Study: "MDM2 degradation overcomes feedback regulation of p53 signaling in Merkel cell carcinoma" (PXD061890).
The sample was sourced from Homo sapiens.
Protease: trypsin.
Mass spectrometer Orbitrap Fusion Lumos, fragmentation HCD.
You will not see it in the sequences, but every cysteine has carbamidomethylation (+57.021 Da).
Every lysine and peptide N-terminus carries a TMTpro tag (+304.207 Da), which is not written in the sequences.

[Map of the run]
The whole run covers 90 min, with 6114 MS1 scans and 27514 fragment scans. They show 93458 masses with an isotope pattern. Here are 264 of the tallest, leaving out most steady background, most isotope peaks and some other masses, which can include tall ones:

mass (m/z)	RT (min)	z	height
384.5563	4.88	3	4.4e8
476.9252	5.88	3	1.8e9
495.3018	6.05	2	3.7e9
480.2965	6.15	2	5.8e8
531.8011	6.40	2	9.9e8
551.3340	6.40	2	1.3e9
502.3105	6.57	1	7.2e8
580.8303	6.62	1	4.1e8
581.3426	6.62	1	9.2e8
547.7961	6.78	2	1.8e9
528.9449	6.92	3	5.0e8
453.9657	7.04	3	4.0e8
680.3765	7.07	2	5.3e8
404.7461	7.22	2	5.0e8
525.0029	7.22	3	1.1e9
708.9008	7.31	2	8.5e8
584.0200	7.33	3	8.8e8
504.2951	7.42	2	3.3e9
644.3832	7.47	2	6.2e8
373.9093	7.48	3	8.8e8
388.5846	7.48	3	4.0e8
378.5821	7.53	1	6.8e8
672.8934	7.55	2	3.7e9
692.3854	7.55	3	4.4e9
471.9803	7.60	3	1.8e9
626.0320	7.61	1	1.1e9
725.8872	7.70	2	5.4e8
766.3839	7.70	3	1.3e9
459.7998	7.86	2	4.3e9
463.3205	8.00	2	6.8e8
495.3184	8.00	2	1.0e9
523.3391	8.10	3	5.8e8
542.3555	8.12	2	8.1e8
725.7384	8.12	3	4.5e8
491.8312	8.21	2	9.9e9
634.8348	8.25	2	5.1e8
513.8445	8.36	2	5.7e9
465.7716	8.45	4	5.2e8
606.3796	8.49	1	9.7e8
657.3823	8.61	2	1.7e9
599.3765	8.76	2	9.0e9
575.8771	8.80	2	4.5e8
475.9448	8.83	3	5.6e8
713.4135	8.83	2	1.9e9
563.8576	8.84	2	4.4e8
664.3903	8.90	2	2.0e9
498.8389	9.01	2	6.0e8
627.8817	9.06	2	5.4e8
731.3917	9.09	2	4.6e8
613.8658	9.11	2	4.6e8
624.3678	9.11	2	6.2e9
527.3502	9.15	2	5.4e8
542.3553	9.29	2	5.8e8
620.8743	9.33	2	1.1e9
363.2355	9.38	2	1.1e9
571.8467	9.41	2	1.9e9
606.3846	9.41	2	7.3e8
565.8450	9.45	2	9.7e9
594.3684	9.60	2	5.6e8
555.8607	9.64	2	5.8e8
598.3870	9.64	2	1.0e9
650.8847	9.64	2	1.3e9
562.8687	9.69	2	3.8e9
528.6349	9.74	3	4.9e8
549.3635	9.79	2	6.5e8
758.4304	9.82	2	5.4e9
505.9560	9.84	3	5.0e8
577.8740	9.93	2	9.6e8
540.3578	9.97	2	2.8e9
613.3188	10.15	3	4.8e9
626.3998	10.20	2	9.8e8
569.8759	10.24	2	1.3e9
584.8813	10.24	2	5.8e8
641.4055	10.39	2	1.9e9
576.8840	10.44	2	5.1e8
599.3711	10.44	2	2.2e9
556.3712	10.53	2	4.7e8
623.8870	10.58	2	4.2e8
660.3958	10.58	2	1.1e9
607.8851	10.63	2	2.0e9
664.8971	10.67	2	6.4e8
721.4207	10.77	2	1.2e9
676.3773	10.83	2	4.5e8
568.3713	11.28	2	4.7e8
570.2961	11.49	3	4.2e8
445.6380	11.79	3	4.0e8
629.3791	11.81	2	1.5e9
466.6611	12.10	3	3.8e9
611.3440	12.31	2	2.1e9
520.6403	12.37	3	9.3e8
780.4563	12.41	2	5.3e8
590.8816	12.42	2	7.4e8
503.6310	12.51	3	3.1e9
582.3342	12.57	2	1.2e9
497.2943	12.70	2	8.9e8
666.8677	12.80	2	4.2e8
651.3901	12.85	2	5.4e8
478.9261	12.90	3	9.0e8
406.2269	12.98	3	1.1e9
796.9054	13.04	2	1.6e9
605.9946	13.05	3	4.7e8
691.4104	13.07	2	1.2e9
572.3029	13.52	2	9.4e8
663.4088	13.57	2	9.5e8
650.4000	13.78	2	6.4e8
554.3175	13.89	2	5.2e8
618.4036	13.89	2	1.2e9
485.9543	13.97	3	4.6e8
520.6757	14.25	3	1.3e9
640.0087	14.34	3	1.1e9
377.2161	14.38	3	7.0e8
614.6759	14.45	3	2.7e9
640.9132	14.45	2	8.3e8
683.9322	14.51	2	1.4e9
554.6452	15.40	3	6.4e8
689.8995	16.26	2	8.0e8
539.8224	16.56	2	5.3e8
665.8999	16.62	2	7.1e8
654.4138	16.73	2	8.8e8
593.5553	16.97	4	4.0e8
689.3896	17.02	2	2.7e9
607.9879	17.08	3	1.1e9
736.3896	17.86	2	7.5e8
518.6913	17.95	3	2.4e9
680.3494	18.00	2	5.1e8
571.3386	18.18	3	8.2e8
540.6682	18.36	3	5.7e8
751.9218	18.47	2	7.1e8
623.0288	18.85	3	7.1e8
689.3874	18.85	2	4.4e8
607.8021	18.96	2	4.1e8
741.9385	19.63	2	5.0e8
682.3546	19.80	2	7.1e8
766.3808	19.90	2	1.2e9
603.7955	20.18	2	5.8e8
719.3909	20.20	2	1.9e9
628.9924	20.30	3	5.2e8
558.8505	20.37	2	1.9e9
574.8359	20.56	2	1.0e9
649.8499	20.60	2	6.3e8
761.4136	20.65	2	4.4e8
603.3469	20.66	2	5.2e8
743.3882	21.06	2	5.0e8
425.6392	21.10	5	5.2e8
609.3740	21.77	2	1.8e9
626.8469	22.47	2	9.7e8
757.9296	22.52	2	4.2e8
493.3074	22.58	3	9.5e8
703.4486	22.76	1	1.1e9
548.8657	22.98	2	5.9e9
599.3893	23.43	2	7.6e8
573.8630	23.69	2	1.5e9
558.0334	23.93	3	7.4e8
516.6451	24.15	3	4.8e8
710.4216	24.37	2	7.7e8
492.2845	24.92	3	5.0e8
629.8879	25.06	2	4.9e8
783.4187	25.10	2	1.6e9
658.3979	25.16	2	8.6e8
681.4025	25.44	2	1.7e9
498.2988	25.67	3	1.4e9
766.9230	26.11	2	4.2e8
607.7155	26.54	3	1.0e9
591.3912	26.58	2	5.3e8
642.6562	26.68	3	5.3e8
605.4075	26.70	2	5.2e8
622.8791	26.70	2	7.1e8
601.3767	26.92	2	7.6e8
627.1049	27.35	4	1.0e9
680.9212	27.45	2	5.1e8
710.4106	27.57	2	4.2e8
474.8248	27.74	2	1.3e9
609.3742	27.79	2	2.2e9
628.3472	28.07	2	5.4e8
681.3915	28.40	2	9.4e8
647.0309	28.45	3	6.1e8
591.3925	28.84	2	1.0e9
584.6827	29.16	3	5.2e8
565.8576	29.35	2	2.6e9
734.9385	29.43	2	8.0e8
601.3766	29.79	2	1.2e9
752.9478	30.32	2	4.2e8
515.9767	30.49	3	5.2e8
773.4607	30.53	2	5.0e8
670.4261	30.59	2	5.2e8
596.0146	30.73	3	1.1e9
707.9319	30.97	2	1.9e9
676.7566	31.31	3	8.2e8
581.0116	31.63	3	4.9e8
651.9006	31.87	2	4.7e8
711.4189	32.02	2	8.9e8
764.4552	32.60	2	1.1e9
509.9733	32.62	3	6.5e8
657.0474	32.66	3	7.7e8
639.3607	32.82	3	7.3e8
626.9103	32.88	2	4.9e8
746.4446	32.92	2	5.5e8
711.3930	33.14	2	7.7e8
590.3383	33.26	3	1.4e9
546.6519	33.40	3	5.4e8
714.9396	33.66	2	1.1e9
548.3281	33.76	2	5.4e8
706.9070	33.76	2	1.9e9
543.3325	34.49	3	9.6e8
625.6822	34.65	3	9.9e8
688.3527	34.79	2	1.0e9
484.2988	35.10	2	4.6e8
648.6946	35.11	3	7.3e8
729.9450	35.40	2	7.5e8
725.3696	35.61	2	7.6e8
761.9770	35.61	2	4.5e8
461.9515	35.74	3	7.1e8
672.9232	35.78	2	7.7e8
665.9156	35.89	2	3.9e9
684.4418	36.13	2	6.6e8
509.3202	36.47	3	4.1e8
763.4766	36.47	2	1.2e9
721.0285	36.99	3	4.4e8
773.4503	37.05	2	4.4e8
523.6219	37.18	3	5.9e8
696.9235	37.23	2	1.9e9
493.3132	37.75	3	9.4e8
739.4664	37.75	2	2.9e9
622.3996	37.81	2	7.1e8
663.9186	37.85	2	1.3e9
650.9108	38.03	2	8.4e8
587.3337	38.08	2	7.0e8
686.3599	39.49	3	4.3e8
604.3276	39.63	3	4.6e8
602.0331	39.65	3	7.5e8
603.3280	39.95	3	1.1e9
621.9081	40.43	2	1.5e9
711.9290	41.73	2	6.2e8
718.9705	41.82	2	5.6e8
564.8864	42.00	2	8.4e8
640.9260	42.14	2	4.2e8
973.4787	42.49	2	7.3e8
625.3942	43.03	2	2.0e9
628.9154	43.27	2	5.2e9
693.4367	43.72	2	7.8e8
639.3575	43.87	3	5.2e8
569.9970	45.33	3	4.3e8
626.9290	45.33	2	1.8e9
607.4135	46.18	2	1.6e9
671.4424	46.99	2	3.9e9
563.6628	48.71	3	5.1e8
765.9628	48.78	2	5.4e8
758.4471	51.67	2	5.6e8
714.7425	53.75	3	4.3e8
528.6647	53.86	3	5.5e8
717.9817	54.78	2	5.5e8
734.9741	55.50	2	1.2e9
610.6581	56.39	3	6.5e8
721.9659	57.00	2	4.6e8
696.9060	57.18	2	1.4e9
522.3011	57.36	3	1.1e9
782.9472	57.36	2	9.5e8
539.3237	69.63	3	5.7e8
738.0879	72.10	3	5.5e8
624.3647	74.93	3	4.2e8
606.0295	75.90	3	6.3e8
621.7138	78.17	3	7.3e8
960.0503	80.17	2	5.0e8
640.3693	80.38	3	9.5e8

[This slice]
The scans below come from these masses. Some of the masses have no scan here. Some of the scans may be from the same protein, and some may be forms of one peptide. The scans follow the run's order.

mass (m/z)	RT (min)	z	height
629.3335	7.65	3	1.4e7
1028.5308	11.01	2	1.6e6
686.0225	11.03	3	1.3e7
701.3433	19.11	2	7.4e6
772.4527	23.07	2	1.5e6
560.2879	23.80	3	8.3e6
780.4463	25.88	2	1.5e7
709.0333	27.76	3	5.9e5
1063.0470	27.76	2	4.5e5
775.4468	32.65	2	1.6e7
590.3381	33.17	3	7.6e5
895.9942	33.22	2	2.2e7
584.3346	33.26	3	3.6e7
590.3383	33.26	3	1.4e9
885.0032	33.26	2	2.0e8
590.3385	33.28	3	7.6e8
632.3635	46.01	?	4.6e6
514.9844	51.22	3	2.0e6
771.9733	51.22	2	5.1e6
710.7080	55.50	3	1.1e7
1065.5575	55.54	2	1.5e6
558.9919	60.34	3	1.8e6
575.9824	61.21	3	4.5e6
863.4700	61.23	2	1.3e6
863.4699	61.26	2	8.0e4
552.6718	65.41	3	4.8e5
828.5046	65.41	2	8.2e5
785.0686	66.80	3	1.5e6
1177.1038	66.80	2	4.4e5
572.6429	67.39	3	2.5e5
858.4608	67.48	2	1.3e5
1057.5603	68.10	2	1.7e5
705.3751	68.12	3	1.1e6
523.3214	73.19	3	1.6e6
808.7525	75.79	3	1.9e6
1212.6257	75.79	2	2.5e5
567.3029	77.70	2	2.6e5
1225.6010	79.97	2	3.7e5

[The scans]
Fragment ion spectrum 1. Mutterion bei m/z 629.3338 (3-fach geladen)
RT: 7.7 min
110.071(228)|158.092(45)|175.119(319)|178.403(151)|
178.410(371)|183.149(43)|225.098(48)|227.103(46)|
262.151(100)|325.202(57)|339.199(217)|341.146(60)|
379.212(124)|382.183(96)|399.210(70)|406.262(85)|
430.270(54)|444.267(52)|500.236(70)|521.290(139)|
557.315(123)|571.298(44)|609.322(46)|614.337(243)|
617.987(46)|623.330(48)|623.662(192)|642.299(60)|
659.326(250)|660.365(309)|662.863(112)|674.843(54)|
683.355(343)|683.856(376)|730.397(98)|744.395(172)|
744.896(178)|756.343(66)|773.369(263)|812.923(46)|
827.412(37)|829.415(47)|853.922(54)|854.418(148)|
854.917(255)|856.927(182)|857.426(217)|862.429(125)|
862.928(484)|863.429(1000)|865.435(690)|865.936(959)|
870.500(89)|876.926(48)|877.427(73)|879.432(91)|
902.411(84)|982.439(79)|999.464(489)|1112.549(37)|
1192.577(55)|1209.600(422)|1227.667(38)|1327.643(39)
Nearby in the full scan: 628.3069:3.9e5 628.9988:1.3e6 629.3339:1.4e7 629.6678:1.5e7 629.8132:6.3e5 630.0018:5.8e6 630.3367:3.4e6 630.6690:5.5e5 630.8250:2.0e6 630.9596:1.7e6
Proposed peptide: no peptide assigned

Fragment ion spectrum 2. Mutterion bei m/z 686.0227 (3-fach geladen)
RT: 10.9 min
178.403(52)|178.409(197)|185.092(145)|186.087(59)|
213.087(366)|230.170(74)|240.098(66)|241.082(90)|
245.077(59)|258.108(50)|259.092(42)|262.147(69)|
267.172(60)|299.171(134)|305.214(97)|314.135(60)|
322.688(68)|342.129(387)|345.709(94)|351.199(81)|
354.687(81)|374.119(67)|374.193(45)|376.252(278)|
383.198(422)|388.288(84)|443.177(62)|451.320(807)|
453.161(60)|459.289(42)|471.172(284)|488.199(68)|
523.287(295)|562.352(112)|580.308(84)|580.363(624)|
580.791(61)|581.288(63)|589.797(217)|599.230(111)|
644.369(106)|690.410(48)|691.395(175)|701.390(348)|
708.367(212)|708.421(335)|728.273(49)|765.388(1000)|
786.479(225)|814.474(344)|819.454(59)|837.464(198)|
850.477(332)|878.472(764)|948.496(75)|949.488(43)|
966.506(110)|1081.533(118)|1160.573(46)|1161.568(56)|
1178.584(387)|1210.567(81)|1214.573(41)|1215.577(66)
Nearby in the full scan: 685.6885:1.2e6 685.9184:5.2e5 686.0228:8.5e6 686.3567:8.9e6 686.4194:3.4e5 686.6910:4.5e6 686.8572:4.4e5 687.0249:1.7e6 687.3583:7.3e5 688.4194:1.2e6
Proposed peptide: AM(ox)GQGLPDEEQEK, 0.99
Source protein: Ribosomal biogenesis protein LAS1L (LAS1L, Q9Y4W2)
Peak assignments:
y1 451.320
y2 580.363
y3 708.421
y4 837.464
y5 966.506
y6 1081.533
y7 1178.584
y7++ 589.797
b1 376.252
b2 523.287
b3 580.308
b4 708.367
b5 765.388
b6 878.472
y2-H2O 562.352
y3-H2O 690.410
y3-NH3 691.395
y3-H2O++ 345.709
y4-H2O 819.454
y5-H2O 948.496
y5-NH3 949.488
y7-H2O 1160.573
y7-NH3 1161.568
y7-H2O++ 580.791
y7-NH3++ 581.288
b2-CH4SO 459.289
b4-CH4SO 644.369
b5-CH4SO 701.390
b6-CH4SO 814.474
a6 850.477
internal-PD-CO 185.092
internal-GQ 186.087
internal-PD 213.087
internal-EQ-H2O 240.098
internal-EE-H2O 241.082
internal-DE 245.077
internal-EQ 258.108
internal-EE 259.092
internal-QGL 299.171
internal-PDE 342.129
internal-DEE 374.119
internal-PDEE 471.172
internal-PDEEQ 599.230
internal-PDEEQE 728.273
cleaved tag 305.214

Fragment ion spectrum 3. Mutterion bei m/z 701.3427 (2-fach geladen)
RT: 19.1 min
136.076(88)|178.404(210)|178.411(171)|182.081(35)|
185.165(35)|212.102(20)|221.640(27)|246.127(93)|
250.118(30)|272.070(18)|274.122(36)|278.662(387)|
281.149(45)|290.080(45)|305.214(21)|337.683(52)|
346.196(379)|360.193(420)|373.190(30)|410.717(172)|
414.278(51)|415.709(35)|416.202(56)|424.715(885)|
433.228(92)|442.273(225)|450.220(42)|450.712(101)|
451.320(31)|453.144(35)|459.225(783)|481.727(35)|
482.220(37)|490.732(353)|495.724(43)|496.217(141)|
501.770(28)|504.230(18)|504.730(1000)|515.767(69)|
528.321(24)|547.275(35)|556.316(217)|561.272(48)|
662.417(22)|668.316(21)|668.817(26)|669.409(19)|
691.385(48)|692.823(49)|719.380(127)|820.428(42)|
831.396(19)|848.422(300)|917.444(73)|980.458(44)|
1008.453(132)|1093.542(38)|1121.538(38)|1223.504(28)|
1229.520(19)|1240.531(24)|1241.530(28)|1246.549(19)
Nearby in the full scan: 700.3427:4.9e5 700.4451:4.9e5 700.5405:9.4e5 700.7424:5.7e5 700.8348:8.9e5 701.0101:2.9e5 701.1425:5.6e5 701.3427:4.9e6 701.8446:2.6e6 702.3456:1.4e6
Proposed peptide: HNYECLVY, 0.99
Source protein: X-ray repair cross-complementing protein 5 (XRCC5, P13010)
Peak assignments:
y1 182.081
y2 281.149
b1 442.273
b2 556.316
b3 719.380
b4 848.422
b4++ 424.715
b5 1008.453
b5++ 504.730
b6 1121.538
b6++ 561.272
b4-NH3 831.396
b4-H2O++ 415.709
b4-NH3++ 416.202
b5-H2O++ 495.724
b5-NH3++ 496.217
a1 414.278
a2 528.321
a3 691.385
a4 820.428
a5 980.458
a6 1093.542
p-NH3++ 692.823
internal-CL-CO 246.127
internal-EC-H2O 272.070
internal-CL 274.122
internal-EC 290.080
internal-CLV 373.190
internal-YEC 453.144
Imm-Y 136.076
cleaved tag 305.214

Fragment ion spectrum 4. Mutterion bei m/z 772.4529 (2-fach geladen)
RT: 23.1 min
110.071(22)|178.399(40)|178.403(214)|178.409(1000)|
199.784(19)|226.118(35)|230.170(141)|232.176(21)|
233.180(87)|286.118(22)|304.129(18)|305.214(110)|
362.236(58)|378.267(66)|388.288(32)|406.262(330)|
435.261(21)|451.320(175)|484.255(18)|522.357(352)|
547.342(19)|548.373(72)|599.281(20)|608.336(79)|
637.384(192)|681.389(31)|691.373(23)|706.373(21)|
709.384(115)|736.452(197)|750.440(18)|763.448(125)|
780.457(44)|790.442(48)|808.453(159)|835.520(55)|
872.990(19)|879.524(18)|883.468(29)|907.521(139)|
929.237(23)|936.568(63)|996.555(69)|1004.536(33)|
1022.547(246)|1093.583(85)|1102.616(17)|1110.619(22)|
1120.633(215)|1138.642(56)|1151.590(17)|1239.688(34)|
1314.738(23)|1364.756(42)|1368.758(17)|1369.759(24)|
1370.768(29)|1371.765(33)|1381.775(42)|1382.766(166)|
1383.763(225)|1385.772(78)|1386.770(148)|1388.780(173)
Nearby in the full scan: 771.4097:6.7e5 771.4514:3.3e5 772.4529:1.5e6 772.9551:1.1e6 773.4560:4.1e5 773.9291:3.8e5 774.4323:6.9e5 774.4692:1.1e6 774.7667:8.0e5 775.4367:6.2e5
Proposed peptide: TW(ox)TVVDAK, 0.90
Source protein: X-ray repair cross-complementing protein 5 (XRCC5, P13010)
Peak assignments:
y1 451.320
y2 522.357
y3 637.384
y4 736.452
y5 835.520
y6 936.568
y7 1138.642
b1 406.262
b2 608.336
b3 709.384
b4 808.453
b5 907.521
b6 1022.547
b7 1093.583
y7-H2O 1120.633
b3-H2O 691.373
b4-H2O 790.442
b6-H2O 1004.536
a1 378.267
a3 681.389
a4 780.457
a5 879.524
p-H2O++ 763.448
internal-W(ox)T-H2O 286.118
internal-W(ox)T 304.129
cleaved tag 305.214

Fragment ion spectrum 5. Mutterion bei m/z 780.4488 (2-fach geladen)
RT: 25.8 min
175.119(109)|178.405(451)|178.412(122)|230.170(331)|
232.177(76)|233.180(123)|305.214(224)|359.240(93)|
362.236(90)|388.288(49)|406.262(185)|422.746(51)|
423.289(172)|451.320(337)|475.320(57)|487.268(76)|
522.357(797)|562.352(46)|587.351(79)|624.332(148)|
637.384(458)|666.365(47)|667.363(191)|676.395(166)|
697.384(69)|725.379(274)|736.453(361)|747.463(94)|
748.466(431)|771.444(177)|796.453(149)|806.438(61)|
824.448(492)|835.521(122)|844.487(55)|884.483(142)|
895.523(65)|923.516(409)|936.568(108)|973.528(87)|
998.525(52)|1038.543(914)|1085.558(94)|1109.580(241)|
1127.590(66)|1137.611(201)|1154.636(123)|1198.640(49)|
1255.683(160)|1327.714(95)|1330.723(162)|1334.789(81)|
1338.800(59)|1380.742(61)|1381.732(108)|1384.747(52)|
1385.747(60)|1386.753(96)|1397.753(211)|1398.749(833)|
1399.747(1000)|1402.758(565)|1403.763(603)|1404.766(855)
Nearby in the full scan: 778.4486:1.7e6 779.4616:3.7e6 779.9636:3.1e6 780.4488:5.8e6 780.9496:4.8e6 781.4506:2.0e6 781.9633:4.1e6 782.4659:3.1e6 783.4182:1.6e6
Against scan 4, this peptide measures about 15.99 Da heavier. Recurring here: scan 4's b1, y1, y2, y3, y4, y5 and y6. Moved by the same mass: scan 4's b2 to 624.332, b3 to 725.379, b4 to 824.448, b5 to 923.516, b6 to 1038.543.
Proposed peptide: TW(diox)TVVDAK, 0.90
Source protein: X-ray repair cross-complementing protein 5 (XRCC5, P13010)
Peak assignments:
y1 451.320
y2 522.357
y3 637.384
y4 736.453
y5 835.521
y6 936.568
y7 1154.636
b1 406.262
b2 624.332
b3 725.379
b4 824.448
b5 923.516
b6 1038.543
b7 1109.580
y7-NH3 1137.611
b4-H2O 806.438
a3 697.384
a4 796.453
a5 895.523
p-H2O++ 771.444
cleaved tag 305.214

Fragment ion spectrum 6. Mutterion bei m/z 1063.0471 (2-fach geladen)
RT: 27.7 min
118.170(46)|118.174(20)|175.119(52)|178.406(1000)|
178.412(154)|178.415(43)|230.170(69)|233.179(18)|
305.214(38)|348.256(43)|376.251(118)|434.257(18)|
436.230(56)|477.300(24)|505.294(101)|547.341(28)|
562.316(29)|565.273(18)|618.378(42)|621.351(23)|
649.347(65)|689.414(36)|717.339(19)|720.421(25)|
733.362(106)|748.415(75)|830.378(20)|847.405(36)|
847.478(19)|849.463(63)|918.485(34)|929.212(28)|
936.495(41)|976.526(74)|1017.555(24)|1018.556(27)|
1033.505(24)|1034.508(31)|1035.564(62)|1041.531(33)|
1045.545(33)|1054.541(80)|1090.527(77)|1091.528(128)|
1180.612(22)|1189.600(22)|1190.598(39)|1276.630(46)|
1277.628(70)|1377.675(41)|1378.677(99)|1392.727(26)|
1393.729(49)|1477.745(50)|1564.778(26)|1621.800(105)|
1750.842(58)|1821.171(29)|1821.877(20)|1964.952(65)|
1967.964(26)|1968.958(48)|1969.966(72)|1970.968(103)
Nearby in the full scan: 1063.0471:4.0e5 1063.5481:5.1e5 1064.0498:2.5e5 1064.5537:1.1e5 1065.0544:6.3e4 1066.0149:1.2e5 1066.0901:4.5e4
Proposed peptide: AEGSVTSVGSVNPAENFR, 0.99
Source protein: X-ray repair cross-complementing protein 5 (XRCC5, P13010)
Peak assignments:
y1 175.119
y3 436.230
y4 565.273
y6 733.362
y7 847.405
y9 1033.505
y10 1090.527
y11 1189.600
y12 1276.630
y13 1377.675
b1 376.251
b2 505.294
b3 562.316
b4 649.347
b5 748.415
b6 849.463
b7 936.495
b8 1035.564
b12 1392.727
y7-NH3 830.378
b7-H2O 918.485
b8-H2O 1017.555
a1 348.256
a2 477.300
a4 621.351
a5 720.421
p-NH3++ 1054.541
cleaved tag 305.214
b8-H2O isotope 1018.556
y9 isotope 1034.508
y12 isotope 1277.628

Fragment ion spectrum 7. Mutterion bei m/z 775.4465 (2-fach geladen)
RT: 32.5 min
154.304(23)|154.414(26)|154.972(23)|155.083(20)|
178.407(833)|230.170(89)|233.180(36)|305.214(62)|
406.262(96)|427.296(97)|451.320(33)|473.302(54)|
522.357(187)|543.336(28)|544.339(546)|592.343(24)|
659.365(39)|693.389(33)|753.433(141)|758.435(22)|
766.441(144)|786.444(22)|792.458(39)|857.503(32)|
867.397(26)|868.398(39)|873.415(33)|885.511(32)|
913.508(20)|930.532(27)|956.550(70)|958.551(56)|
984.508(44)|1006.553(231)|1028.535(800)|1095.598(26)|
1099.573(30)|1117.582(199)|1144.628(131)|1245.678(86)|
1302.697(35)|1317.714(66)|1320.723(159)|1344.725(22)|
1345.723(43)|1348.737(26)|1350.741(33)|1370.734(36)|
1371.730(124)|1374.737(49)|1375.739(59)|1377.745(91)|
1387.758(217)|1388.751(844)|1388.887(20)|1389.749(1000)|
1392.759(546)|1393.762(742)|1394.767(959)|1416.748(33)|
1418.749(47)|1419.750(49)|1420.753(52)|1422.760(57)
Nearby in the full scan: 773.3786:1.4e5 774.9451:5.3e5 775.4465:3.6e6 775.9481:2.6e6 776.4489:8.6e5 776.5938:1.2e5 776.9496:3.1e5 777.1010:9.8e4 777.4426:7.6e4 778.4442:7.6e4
Compared with scan 4, the neutral mass is about 5.99 Da heavier. The peaks in common include that scan's b1, y1 and y2. Shifted by that mass: scan 4's b6 to 1028.535, b7 to 1099.573, y7 to 1144.628.
Proposed peptide: TWTVVDAK, carrying a sodium ion in place of a proton (+21.982 Da) at an undetermined site, 0.90
Source protein: X-ray repair cross-complementing protein 5 (XRCC5, P13010)
Peak assignments:
y1 451.320
y2 522.357
y3 659.365
y4 758.435
y5 857.503
y6 958.551
y7 1144.628
b1 406.262
b2 592.343
b3 693.389
b4 792.458
b6 1028.535
b7 1099.573
p-H2O++ 766.441
cleaved tag 305.214

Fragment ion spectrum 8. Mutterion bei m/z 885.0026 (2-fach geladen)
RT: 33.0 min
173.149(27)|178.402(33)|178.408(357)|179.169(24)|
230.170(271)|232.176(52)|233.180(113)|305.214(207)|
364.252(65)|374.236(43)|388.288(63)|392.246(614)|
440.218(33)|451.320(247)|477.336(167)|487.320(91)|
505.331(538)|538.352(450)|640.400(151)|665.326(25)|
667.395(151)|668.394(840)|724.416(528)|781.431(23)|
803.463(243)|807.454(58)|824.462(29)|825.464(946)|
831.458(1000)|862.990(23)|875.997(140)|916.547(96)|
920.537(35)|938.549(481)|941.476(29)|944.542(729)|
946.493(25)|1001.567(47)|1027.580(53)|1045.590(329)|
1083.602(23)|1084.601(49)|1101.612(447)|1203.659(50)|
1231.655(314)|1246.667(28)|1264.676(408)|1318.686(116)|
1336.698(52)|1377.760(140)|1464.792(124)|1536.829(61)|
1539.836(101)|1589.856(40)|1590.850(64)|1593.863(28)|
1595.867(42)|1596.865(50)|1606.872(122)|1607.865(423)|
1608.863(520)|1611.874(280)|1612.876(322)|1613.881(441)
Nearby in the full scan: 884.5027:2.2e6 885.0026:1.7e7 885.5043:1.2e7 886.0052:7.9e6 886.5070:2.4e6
Proposed peptide: SIYYITGESK, 0.99
Source protein: Heat shock protein HSP 90-beta (HSP90AB1, P08238) (or a close relative)
Peak assignments:
y1 451.320
y2 538.352
y3 667.395
y4 724.416
y5 825.464
y6 938.549
y7 1101.612
y8 1264.676
y9 1377.760
b1 392.246
b2 505.331
b3 668.394
b4 831.458
b5 944.542
b6 1045.590
b8 1231.655
b9 1318.686
y5-H2O 807.454
y6-H2O 920.537
y7-H2O 1083.602
y8-H2O 1246.667
b2-H2O 487.320
b6-H2O 1027.580
b7-H2O 1084.601
a1 364.252
a2 477.336
a3 640.400
a4 803.463
a5 916.547
a8 1203.659
p-H2O++ 875.997
internal-IYY 440.218
cleaved tag 305.214

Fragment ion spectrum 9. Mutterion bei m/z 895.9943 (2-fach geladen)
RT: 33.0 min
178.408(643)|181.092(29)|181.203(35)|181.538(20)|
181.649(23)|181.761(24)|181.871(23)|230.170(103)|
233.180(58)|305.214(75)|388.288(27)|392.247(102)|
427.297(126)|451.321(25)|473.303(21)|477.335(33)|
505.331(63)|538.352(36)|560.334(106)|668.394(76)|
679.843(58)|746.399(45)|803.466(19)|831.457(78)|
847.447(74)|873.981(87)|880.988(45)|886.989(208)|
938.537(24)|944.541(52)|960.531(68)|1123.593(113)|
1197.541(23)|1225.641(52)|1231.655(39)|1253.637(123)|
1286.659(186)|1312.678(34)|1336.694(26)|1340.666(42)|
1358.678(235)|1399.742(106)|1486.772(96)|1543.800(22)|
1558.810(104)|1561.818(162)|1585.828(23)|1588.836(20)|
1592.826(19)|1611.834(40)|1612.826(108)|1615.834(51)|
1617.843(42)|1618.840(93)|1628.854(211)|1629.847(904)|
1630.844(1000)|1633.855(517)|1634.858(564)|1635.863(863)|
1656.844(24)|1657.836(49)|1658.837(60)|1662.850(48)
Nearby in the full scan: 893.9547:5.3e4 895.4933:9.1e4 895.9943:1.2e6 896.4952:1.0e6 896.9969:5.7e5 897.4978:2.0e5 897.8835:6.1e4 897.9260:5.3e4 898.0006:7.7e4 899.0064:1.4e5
Against scan 8, the neutral mass is about 21.98 Da heavier. Shared peaks include scan 8's b1, b2, b3, b4, b5, y1 and y2. Moved by the same mass: scan 8's b8 to 1253.637, b9 to 1340.666, y4 to 746.399, y5 to 847.447, y6 to 960.531.
Proposed peptide: SIYYITGESK with a sodium ion in place of a proton (+21.982 Da) (unlocalised), 0.90
Source protein: Heat shock protein HSP 90-beta (HSP90AB1, P08238) (or a close relative)
Peak assignments:
y1 451.321
y2 538.352
y4 746.399
y5 847.447
y6 960.531
y7 1123.593
y8 1286.659
y9 1399.742
b1 392.247
b2 505.331
b3 668.394
b4 831.457
b5 944.541
b8 1253.637
b9 1340.666
a2 477.335
a4 803.466
a8 1225.641
a9 1312.678
p-H2O++ 886.989
cleaved tag 305.214

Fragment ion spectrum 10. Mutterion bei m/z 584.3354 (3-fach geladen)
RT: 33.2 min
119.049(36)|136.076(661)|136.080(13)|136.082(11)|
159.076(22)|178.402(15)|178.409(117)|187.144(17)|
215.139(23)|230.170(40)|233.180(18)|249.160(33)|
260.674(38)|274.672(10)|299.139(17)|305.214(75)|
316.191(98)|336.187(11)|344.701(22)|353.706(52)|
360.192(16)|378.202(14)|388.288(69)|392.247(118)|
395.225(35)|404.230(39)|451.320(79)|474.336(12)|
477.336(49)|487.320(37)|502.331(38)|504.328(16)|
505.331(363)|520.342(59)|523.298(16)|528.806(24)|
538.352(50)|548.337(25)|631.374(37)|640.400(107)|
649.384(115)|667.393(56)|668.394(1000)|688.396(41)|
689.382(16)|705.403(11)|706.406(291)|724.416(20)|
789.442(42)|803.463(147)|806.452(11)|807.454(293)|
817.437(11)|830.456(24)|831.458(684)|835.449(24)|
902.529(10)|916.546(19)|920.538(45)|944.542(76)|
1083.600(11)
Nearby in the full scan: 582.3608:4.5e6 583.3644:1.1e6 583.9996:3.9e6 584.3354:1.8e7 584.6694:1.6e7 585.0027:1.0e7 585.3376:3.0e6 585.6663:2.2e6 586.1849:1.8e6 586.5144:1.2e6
Proposed peptide: unassigned

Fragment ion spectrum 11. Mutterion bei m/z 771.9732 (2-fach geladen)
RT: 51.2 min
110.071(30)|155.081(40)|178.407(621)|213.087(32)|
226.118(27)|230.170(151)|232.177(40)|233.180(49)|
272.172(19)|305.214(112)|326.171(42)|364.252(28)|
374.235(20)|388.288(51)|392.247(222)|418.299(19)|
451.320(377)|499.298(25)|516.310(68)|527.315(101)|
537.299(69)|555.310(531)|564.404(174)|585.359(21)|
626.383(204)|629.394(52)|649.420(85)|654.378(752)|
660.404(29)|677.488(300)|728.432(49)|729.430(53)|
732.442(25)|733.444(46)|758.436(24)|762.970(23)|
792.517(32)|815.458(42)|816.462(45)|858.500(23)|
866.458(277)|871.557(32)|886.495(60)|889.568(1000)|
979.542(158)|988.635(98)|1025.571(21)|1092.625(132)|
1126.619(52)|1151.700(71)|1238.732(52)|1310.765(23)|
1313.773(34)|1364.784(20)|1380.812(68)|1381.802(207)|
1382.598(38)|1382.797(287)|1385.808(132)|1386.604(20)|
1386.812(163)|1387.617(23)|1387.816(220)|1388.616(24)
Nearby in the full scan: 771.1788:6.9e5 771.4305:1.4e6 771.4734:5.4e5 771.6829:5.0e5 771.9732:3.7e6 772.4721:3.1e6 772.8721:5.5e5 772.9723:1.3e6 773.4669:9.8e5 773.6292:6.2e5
Proposed peptide: SYVPDILK, 0.99
Source protein: WD repeat-containing protein 3 (WDR3, Q9UNX4)
Peak assignments:
y1 451.320
y2 564.404
y3 677.488
y4 792.517
y5 889.568
y6 988.635
y7 1151.700
b1 392.247
b2 555.310
b3 654.378
b5 866.458
b6 979.542
b7 1092.625
y5-H2O 871.557
b2-H2O 537.299
a1 364.252
a2 527.315
a3 626.383
p-H2O++ 762.970
internal-PD 213.087
internal-PDI 326.171
cleaved tag 305.214

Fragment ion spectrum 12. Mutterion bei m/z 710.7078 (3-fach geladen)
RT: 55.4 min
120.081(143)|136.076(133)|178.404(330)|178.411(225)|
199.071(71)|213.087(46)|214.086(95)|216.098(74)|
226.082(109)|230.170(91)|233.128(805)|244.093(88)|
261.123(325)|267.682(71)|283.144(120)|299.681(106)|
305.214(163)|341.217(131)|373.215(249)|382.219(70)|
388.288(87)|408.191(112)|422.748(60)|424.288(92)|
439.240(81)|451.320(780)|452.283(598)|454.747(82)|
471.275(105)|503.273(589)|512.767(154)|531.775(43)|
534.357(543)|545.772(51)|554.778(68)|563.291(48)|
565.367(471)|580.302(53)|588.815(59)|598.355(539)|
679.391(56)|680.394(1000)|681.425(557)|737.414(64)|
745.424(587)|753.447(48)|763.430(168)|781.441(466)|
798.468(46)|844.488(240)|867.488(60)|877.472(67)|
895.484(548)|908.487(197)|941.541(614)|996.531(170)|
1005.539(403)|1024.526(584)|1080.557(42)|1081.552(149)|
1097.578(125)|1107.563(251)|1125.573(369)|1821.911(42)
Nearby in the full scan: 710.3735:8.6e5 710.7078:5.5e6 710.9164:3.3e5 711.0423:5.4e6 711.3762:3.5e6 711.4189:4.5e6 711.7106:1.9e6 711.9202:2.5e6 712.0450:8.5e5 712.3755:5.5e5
Proposed peptide: FLDTNETPYFM(ox)K, 0.99
Source protein: X-ray repair cross-complementing protein 5 (XRCC5, P13010)
Peak assignments:
y1 451.320
y2 598.355
y2++ 299.681
y3 745.424
y3++ 373.215
y4 908.487
y4++ 454.747
y5 1005.539
y5++ 503.273
b1 452.283
b2 565.367
b3 680.394
b4 781.441
b5 895.484
b6 1024.526
b7 1125.573
y2-CH4SO 534.357
y2-CH4SO++ 267.682
y3-CH4SO 681.425
y3-CH4SO++ 341.217
y4-CH4SO 844.488
y4-CH4SO++ 422.748
y5-CH4SO 941.541
y5-CH4SO++ 471.275
b4-H2O 763.430
b5-H2O 877.472
b7-H2O 1107.563
a1 424.288
a4 753.447
a5 867.488
a6 996.531
a7 1097.578
internal-TN 216.098
internal-NE-H2O 226.082
internal-PY-CO 233.128
internal-NE 244.093
internal-PY 261.123
internal-PYF 408.191
Imm-F 120.081
Imm-Y 136.076
cleaved tag 305.214

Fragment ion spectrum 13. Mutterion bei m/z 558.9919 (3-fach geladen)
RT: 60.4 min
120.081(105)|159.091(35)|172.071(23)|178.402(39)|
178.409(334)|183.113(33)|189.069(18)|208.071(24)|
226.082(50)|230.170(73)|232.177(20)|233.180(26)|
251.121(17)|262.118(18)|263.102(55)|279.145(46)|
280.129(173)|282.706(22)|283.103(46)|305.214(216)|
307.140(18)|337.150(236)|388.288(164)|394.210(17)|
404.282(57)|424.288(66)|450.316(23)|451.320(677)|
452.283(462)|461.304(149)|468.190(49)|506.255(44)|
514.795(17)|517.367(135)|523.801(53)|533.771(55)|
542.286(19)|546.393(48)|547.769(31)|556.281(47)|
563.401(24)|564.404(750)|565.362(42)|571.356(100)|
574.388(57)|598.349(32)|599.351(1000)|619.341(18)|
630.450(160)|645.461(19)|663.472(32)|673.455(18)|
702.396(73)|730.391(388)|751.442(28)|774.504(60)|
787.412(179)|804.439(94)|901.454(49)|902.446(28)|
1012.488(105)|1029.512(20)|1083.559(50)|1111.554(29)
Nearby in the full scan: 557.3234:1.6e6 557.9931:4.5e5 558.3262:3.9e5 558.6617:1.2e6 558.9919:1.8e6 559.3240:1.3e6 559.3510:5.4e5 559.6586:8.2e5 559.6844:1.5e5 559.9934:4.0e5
Proposed peptide: FFMGNQ(-nh3)VLK, 0.65 / FFMGN(-nh3)QVLK, 0.10
The site of the modification is ambiguous.
Source protein: X-ray repair cross-complementing protein 5 (XRCC5, P13010), if the peptide is right
Peak assignments (first sequence):
y1 451.320
y2 564.404
y2++ 282.706
y3 663.472
y4 774.504
b1 452.283
b2 599.351
b3 730.391
b4 787.412
b5 901.454
b6 1012.488
b7 1111.554
y2-H2O 546.393
y3-H2O 645.461
a1 424.288
a2 571.356
a3 702.396
a7 1083.559
internal-GN 172.071
internal-MG 189.069
internal-NQ(-nh3) 226.082
internal-GNQ(-nh3) 283.103
Imm-F 120.081
cleaved tag 305.214

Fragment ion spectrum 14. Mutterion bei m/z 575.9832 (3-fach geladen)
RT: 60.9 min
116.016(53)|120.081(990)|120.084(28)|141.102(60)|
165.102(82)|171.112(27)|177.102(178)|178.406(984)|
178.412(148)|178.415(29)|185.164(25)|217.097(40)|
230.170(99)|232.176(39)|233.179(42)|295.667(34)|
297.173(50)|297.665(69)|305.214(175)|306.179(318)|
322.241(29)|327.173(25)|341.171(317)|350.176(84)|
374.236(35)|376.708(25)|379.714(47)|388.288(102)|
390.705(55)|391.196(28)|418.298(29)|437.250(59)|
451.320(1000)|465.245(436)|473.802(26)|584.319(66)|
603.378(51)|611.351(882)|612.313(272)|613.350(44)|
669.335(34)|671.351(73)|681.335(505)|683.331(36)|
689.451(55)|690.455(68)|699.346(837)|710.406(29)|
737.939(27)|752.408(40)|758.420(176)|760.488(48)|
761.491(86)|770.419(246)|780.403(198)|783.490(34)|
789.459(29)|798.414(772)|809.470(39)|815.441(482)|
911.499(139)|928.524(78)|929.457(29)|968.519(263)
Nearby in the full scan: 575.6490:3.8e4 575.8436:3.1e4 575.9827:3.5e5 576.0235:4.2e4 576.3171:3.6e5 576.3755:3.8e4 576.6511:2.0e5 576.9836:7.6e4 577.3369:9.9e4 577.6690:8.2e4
Proposed peptide: CFSVLGFCK, 0.99
Source protein: X-ray repair cross-complementing protein 5 (XRCC5, P13010)
Peak assignments:
y1 451.320
y2 611.351
y2++ 306.179
y3 758.420
y3++ 379.714
y4 815.441
y5 928.524
b1 465.245
b2 612.313
b3 699.346
b4 798.414
b5 911.499
b6 968.519
y2-NH3++ 297.665
b3-H2O 681.335
b4-H2O 780.403
a1 437.250
a2 584.319
a3 671.351
a4 770.419
internal-LG 171.112
Imm-F 120.081
cleaved tag 305.214

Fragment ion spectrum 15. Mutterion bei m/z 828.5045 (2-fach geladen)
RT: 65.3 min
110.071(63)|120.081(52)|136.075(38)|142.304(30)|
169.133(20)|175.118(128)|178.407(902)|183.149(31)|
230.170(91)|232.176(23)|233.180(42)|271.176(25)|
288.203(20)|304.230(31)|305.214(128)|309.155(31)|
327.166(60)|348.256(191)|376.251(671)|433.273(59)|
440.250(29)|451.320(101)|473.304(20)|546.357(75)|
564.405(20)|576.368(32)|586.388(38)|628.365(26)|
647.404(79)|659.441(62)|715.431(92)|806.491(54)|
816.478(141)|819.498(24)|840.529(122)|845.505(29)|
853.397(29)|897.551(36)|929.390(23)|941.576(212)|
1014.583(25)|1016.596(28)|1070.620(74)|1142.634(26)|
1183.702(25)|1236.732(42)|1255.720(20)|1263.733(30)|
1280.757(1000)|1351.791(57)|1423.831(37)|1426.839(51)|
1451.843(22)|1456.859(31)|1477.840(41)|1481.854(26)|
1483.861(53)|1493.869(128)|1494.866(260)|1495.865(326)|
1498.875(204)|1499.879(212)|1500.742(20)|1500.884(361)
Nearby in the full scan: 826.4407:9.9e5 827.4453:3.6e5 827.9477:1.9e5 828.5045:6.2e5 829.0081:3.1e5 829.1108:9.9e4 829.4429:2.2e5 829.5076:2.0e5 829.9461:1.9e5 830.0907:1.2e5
Proposed peptide: APLETPTQLLLR, 0.99
Source protein: Pleckstrin homology domain-containing family H member 3 (PLEKHH3, Q7Z736)
Peak assignments:
y1 175.118
y2 288.203
y7 840.529
y8 941.576
y9 1070.620
y10 1183.702
y11 1280.757
b1 376.251
b2 473.304
b3 586.388
b4 715.431
b5 816.478
b7 1014.583
b8 1142.634
b9 1255.720
y2-NH3 271.176
y11-NH3 1263.733
a1 348.256
p-H2O++ 819.498
internal-PTQ-H2O 309.155
internal-PTQ 327.166
internal-PTQL 440.250
cleaved tag 305.214

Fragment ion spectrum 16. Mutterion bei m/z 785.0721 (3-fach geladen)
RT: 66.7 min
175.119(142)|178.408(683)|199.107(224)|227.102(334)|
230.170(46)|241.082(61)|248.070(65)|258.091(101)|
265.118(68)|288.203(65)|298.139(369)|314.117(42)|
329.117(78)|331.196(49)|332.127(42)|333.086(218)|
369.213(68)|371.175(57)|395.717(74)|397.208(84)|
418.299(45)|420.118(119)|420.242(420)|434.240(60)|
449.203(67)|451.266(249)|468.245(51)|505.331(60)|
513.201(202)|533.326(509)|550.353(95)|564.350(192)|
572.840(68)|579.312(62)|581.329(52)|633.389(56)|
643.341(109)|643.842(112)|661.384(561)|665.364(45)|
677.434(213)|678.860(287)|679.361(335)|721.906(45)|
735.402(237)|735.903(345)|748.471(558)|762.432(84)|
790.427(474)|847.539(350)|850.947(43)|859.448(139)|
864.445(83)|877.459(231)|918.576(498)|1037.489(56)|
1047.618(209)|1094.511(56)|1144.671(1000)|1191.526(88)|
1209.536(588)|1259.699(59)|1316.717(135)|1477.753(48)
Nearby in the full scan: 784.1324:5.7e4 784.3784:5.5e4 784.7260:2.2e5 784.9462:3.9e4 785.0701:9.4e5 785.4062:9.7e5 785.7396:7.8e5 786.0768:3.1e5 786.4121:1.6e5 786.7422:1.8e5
Proposed peptide: DIQESCGDPEAVALIYLR, 0.99
Source protein: Pleckstrin homology domain-containing family H member 3 (PLEKHH3, Q7Z736)
Peak assignments:
y1 175.119
y2 288.203
y3 451.266
y4 564.350
y5 677.434
y6 748.471
y7 847.539
y8 918.576
y9 1047.618
y10 1144.671
y10++ 572.840
y11 1259.699
y12 1316.717
b1 420.242
b2 533.326
b3 661.384
b4 790.427
b5 877.459
b6 1037.489
b7 1094.511
b8 1209.536
y3-NH3 434.240
b5-H2O 859.448
b8-H2O 1191.526
a2 505.331
a3 633.389
a4 762.432
internal-PE-CO 199.107
internal-PE 227.102
internal-SC 248.070
internal-PEA 298.139
internal-CGD 333.086
internal-PEAV 397.208
internal-SCGD 420.118
internal-PEAVA 468.245
internal-PEAVAL 581.329

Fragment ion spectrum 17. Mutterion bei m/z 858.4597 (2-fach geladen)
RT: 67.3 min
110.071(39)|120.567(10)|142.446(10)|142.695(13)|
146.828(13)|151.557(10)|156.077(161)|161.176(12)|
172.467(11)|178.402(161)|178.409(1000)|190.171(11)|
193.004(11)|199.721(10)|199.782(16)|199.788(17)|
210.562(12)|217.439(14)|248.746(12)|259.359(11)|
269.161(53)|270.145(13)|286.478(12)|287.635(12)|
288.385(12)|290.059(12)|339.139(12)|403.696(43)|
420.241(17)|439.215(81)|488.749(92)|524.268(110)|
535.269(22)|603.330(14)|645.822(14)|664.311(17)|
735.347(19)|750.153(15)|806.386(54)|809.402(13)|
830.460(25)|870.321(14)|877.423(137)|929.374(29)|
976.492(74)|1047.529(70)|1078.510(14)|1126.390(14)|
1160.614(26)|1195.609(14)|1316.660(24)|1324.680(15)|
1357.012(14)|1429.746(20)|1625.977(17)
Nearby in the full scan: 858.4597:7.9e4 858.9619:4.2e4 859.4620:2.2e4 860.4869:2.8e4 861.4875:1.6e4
Proposed peptide: DDEAAAVALSSLIH, 0.99
Source protein: X-ray repair cross-complementing protein 5 (XRCC5, P13010)
Peak assignments:
y1 156.077
y2 269.161
b1 420.241
b2 535.269
b3 664.311
b4 735.347
b5 806.386
b6 877.423
b7 976.492
b8 1047.529
b9 1160.614
b11-H2O 1316.660
b12-H2O 1429.746
Imm-H 110.071

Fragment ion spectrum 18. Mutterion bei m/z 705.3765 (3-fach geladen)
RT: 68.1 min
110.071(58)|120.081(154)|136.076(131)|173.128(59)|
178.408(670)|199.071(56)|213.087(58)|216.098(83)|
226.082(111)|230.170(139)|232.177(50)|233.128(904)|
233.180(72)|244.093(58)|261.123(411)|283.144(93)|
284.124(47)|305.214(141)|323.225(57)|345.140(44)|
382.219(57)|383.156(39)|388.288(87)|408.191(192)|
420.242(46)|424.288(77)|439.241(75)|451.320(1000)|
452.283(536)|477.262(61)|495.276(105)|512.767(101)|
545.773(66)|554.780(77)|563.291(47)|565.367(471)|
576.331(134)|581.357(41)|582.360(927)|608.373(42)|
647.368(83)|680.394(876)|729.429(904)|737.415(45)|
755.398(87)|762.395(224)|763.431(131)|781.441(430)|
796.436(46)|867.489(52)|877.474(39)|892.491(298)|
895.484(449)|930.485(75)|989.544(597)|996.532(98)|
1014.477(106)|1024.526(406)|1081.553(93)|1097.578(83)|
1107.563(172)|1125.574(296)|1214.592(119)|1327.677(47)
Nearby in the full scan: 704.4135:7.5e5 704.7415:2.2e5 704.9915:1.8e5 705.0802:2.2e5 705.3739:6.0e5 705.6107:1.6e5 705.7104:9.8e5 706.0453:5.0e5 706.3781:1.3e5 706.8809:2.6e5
Against scan 12, this peptide measures about 15.99 Da lighter. The peaks in common include scan 12's b1, b2, b3, b4, b5, b6, b7 and y1. Shifted by that mass, divided by the ion's charge: that scan's y2 to 582.360, y3 to 729.429, y4 to 892.491, y5 to 989.544, y5++ to 495.276.
Proposed peptide: FLDTNETPYFMK, 0.99
Source protein: X-ray repair cross-complementing protein 5 (XRCC5, P13010)
Peak assignments:
y1 451.320
y2 582.360
y3 729.429
y4 892.491
y5 989.544
y5++ 495.276
b1 452.283
b2 565.367
b3 680.394
b4 781.441
b5 895.484
b6 1024.526
b7 1125.574
b4-H2O 763.431
b5-H2O 877.474
b7-H2O 1107.563
a1 424.288
a5 867.489
a6 996.532
a7 1097.578
internal-TN 216.098
internal-NE-H2O 226.082
internal-PY-CO 233.128
internal-NE 244.093
internal-PY 261.123
internal-TNE 345.140
internal-PYF 408.191
Imm-F 120.081
Imm-Y 136.076
cleaved tag 305.214

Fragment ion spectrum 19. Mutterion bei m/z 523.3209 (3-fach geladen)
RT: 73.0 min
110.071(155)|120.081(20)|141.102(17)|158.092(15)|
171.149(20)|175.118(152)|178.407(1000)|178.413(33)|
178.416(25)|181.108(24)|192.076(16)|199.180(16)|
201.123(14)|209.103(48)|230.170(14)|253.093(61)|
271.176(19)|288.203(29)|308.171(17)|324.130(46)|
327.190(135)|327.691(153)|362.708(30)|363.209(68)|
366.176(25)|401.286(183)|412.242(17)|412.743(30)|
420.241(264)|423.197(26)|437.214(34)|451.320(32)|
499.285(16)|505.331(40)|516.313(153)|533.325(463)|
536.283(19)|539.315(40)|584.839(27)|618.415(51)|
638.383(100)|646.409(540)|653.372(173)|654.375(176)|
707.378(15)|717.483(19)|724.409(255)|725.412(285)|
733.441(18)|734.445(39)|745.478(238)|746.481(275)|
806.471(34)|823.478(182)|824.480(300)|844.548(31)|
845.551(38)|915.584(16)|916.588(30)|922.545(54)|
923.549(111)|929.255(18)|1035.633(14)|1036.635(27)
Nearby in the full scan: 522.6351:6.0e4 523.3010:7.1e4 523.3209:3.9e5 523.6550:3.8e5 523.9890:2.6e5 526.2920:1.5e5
Proposed peptide: DLLVVAHDLIR, 0.99
Source protein: Protein FAM118A (FAM118A, Q9NWS6)
Peak assignments:
y1 175.118
y2 288.203
y3 401.286
y4 516.313
y5 653.372
y5++ 327.190
y6 724.409
y6++ 362.708
y7 823.478
y7++ 412.242
y8 922.545
y9 1035.633
b1 420.241
b2 533.325
b3 646.409
b4 745.478
b5 844.548
b6 915.584
y1-NH3 158.092
y2-NH3 271.176
y4-NH3 499.285
y6-NH3 707.378
a2 505.331
a3 618.415
a4 717.483
internal-AH-CO 181.108
internal-AH 209.103
internal-HD 253.093
internal-VAH 308.171
internal-AHD 324.130
internal-HDL 366.176
internal-VAHD 423.197
internal-AHDL 437.214
Imm-H 110.071

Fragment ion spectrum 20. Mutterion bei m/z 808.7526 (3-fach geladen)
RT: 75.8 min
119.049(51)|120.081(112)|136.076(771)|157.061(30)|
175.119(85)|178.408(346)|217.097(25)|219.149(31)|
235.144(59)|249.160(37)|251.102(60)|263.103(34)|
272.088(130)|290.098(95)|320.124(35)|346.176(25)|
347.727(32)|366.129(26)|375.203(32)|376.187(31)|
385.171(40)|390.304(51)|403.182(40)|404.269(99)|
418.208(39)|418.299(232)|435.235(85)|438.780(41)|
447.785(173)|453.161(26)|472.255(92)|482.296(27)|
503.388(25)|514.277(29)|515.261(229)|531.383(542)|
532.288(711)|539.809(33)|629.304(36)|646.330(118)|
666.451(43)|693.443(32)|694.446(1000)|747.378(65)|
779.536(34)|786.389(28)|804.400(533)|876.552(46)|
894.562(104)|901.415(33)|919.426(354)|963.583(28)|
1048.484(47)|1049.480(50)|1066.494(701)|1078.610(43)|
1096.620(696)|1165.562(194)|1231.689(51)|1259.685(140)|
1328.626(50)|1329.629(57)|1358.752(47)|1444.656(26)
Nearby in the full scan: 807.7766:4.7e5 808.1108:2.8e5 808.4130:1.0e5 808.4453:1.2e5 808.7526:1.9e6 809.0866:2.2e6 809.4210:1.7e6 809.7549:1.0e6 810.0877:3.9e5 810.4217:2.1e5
Proposed peptide: LIYISSDYVFDGTNPPYR, 0.99
Source protein: Methionine adenosyltransferase 2 subunit beta (MAT2B, Q9NZL9)
Peak assignments:
y1 175.119
y3 435.235
y4 532.288
y5 646.330
y6 747.378
y7 804.400
y8 919.426
y9 1066.494
y10 1165.562
y11 1328.626
b1 418.299
b2 531.383
b3 694.446
b5 894.562
b7 1096.620
b8 1259.685
b9 1358.752
y3-NH3 418.208
y4-H2O 514.277
y4-NH3 515.261
y5-NH3 629.304
y7-H2O 786.389
y8-H2O 901.415
y9-H2O 1048.484
b5-H2O 876.552
b6-H2O 963.583
b7-H2O 1078.610
a1 390.304
a2 503.388
a3 666.451
a8 1231.689
internal-FD 263.103
internal-SSD-H2O 272.088
internal-SSD 290.098
internal-FDG 320.124
internal-SDY 366.129
internal-ISSD 403.182
internal-SSDY 453.161
Imm-F 120.081
Imm-Y 136.076
y9-H2O isotope 1049.480
y11 isotope 1329.629

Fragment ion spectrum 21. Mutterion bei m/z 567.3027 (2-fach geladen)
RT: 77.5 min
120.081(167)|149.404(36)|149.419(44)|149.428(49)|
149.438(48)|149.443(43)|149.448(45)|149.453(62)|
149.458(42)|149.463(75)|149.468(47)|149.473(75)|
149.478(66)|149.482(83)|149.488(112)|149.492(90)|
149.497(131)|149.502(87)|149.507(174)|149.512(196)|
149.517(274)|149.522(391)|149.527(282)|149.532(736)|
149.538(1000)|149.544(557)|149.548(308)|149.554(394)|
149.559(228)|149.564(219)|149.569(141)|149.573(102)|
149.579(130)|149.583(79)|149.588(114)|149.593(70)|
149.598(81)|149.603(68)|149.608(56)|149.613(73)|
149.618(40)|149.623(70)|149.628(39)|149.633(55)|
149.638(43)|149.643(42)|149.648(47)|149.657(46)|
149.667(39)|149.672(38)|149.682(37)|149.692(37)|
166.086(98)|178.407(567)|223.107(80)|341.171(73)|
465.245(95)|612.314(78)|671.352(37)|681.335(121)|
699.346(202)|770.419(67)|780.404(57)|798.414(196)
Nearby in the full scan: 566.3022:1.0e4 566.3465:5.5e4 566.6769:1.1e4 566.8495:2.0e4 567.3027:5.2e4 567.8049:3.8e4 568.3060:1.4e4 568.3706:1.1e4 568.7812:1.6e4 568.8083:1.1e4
Relative to scan 14, the neutral mass is about 592.34 Da lighter. Shared peaks include that scan's b1, b2, b3 and b4. Shifted by that mass: that scan's y3 to 166.086 (y1 here), y4 to 223.107 (y2 here).
Proposed peptide: CFSVLGF, 0.80
Source protein: X-ray repair cross-complementing protein 5 (XRCC5, P13010), if the peptide is right
Peak assignments:
y1 166.086
y2 223.107
b1 465.245
b2 612.314
b3 699.346
b4 798.414
b3-H2O 681.335
b4-H2O 780.404
a3 671.352
a4 770.419
Imm-F 120.081

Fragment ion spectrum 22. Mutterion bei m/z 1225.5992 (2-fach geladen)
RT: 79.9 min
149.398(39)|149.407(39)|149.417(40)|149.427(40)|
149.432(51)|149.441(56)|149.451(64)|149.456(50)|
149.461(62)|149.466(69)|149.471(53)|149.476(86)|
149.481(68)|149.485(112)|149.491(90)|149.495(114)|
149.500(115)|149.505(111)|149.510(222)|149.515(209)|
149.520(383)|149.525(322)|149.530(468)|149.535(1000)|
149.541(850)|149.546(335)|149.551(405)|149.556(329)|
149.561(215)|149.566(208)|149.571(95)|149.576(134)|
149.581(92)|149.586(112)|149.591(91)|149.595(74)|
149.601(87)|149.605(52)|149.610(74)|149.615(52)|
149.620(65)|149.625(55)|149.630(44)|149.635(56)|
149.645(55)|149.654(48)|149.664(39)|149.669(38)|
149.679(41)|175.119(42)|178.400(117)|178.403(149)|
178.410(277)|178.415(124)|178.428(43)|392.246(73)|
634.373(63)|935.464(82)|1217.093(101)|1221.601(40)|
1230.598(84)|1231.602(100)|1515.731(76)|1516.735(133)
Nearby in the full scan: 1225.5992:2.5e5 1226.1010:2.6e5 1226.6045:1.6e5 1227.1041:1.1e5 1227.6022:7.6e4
Proposed peptide: SLEGEDGLDEIYSFSESLR, 0.60
Source protein: X-ray repair cross-complementing protein 5 (XRCC5, P13010), if the peptide is right
Peak assignments:
y1 175.119
y10 1230.598
y13 1515.731
b1 392.246
b3 634.373
b6 935.464
p-NH3++ 1217.093
y10 isotope 1231.602
y13 isotope 1516.735

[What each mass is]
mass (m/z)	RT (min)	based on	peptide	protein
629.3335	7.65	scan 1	no label	-
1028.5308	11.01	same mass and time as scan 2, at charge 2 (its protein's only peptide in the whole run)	AM(ox)GQGLPDEEQEK	LAS1L (rests on one peptide)
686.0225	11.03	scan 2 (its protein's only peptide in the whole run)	AM(ox)GQGLPDEEQEK	LAS1L (rests on one peptide)
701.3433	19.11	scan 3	HNYECLVY	XRCC5
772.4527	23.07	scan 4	TW(ox)TVVDAK	XRCC5
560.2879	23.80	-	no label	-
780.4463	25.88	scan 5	TW(diox)TVVDAK	XRCC5
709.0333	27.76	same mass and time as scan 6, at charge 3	AEGSVTSVGSVNPAENFR	XRCC5
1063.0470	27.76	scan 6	AEGSVTSVGSVNPAENFR	XRCC5
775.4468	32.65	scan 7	TWTVVDAK and a sodium ion in place of a proton (+21.982 Da), position not fixed by the fragments	XRCC5
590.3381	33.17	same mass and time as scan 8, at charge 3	SIYYITGESK	HSP90AB1 (or a close relative)
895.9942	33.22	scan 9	SIYYITGESK, carrying a sodium ion in place of a proton (+21.982 Da) at an undetermined site	HSP90AB1 (or a close relative)
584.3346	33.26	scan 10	no label	-
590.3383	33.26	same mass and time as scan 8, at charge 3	SIYYITGESK	HSP90AB1 (or a close relative)
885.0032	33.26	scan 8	SIYYITGESK	HSP90AB1 (or a close relative)
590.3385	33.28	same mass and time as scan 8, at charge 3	SIYYITGESK	HSP90AB1 (or a close relative)
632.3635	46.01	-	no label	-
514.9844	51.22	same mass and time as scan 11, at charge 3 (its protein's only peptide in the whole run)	SYVPDILK	WDR3 (rests on one peptide)
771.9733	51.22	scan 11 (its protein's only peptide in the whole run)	SYVPDILK	WDR3 (rests on one peptide)
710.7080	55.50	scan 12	FLDTNETPYFM(ox)K	XRCC5
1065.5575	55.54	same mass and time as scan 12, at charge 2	FLDTNETPYFM(ox)K	XRCC5
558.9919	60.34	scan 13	FFMGNQ(-nh3)VLK (uncertain)	XRCC5, if the peptide is right
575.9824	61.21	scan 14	CFSVLGFCK	XRCC5
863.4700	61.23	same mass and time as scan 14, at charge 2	CFSVLGFCK	XRCC5
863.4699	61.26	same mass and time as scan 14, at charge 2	CFSVLGFCK	XRCC5
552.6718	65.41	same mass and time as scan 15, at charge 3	APLETPTQLLLR	PLEKHH3
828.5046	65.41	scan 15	APLETPTQLLLR	PLEKHH3
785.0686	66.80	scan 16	DIQESCGDPEAVALIYLR	PLEKHH3
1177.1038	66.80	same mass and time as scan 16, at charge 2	DIQESCGDPEAVALIYLR	PLEKHH3
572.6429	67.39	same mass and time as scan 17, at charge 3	DDEAAAVALSSLIH	XRCC5
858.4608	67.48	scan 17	DDEAAAVALSSLIH	XRCC5
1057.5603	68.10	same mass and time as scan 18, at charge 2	FLDTNETPYFMK	XRCC5
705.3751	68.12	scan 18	FLDTNETPYFMK	XRCC5
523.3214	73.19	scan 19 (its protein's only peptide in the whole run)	DLLVVAHDLIR	FAM118A (rests on one peptide)
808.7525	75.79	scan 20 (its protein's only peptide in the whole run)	LIYISSDYVFDGTNPPYR	MAT2B (rests on one peptide)
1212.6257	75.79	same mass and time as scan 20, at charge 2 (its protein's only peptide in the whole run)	LIYISSDYVFDGTNPPYR	MAT2B (rests on one peptide)
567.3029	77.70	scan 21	CFSVLGF (uncertain)	XRCC5, if the peptide is right
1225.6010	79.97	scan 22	SLEGEDGLDEIYSFSESLR (uncertain)	XRCC5, if the peptide is right

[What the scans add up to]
- Scans 3, 4, 5, 6, 7, 12, 14, 17 and 18: 6 peptides of X-ray repair cross-complementing protein 5 (XRCC5, P13010). These scans cover residues 275-282, 339-347, 369-382, 414-421, 582-599 and 623-634 of its 732 residues. Scans 13, 21 and 22 may belong here too.
- Scans 15 and 16: 2 peptides of Pleckstrin homology domain-containing family H member 3 (PLEKHH3, Q7Z736). These scans cover residues 202-231 of its 793 residues.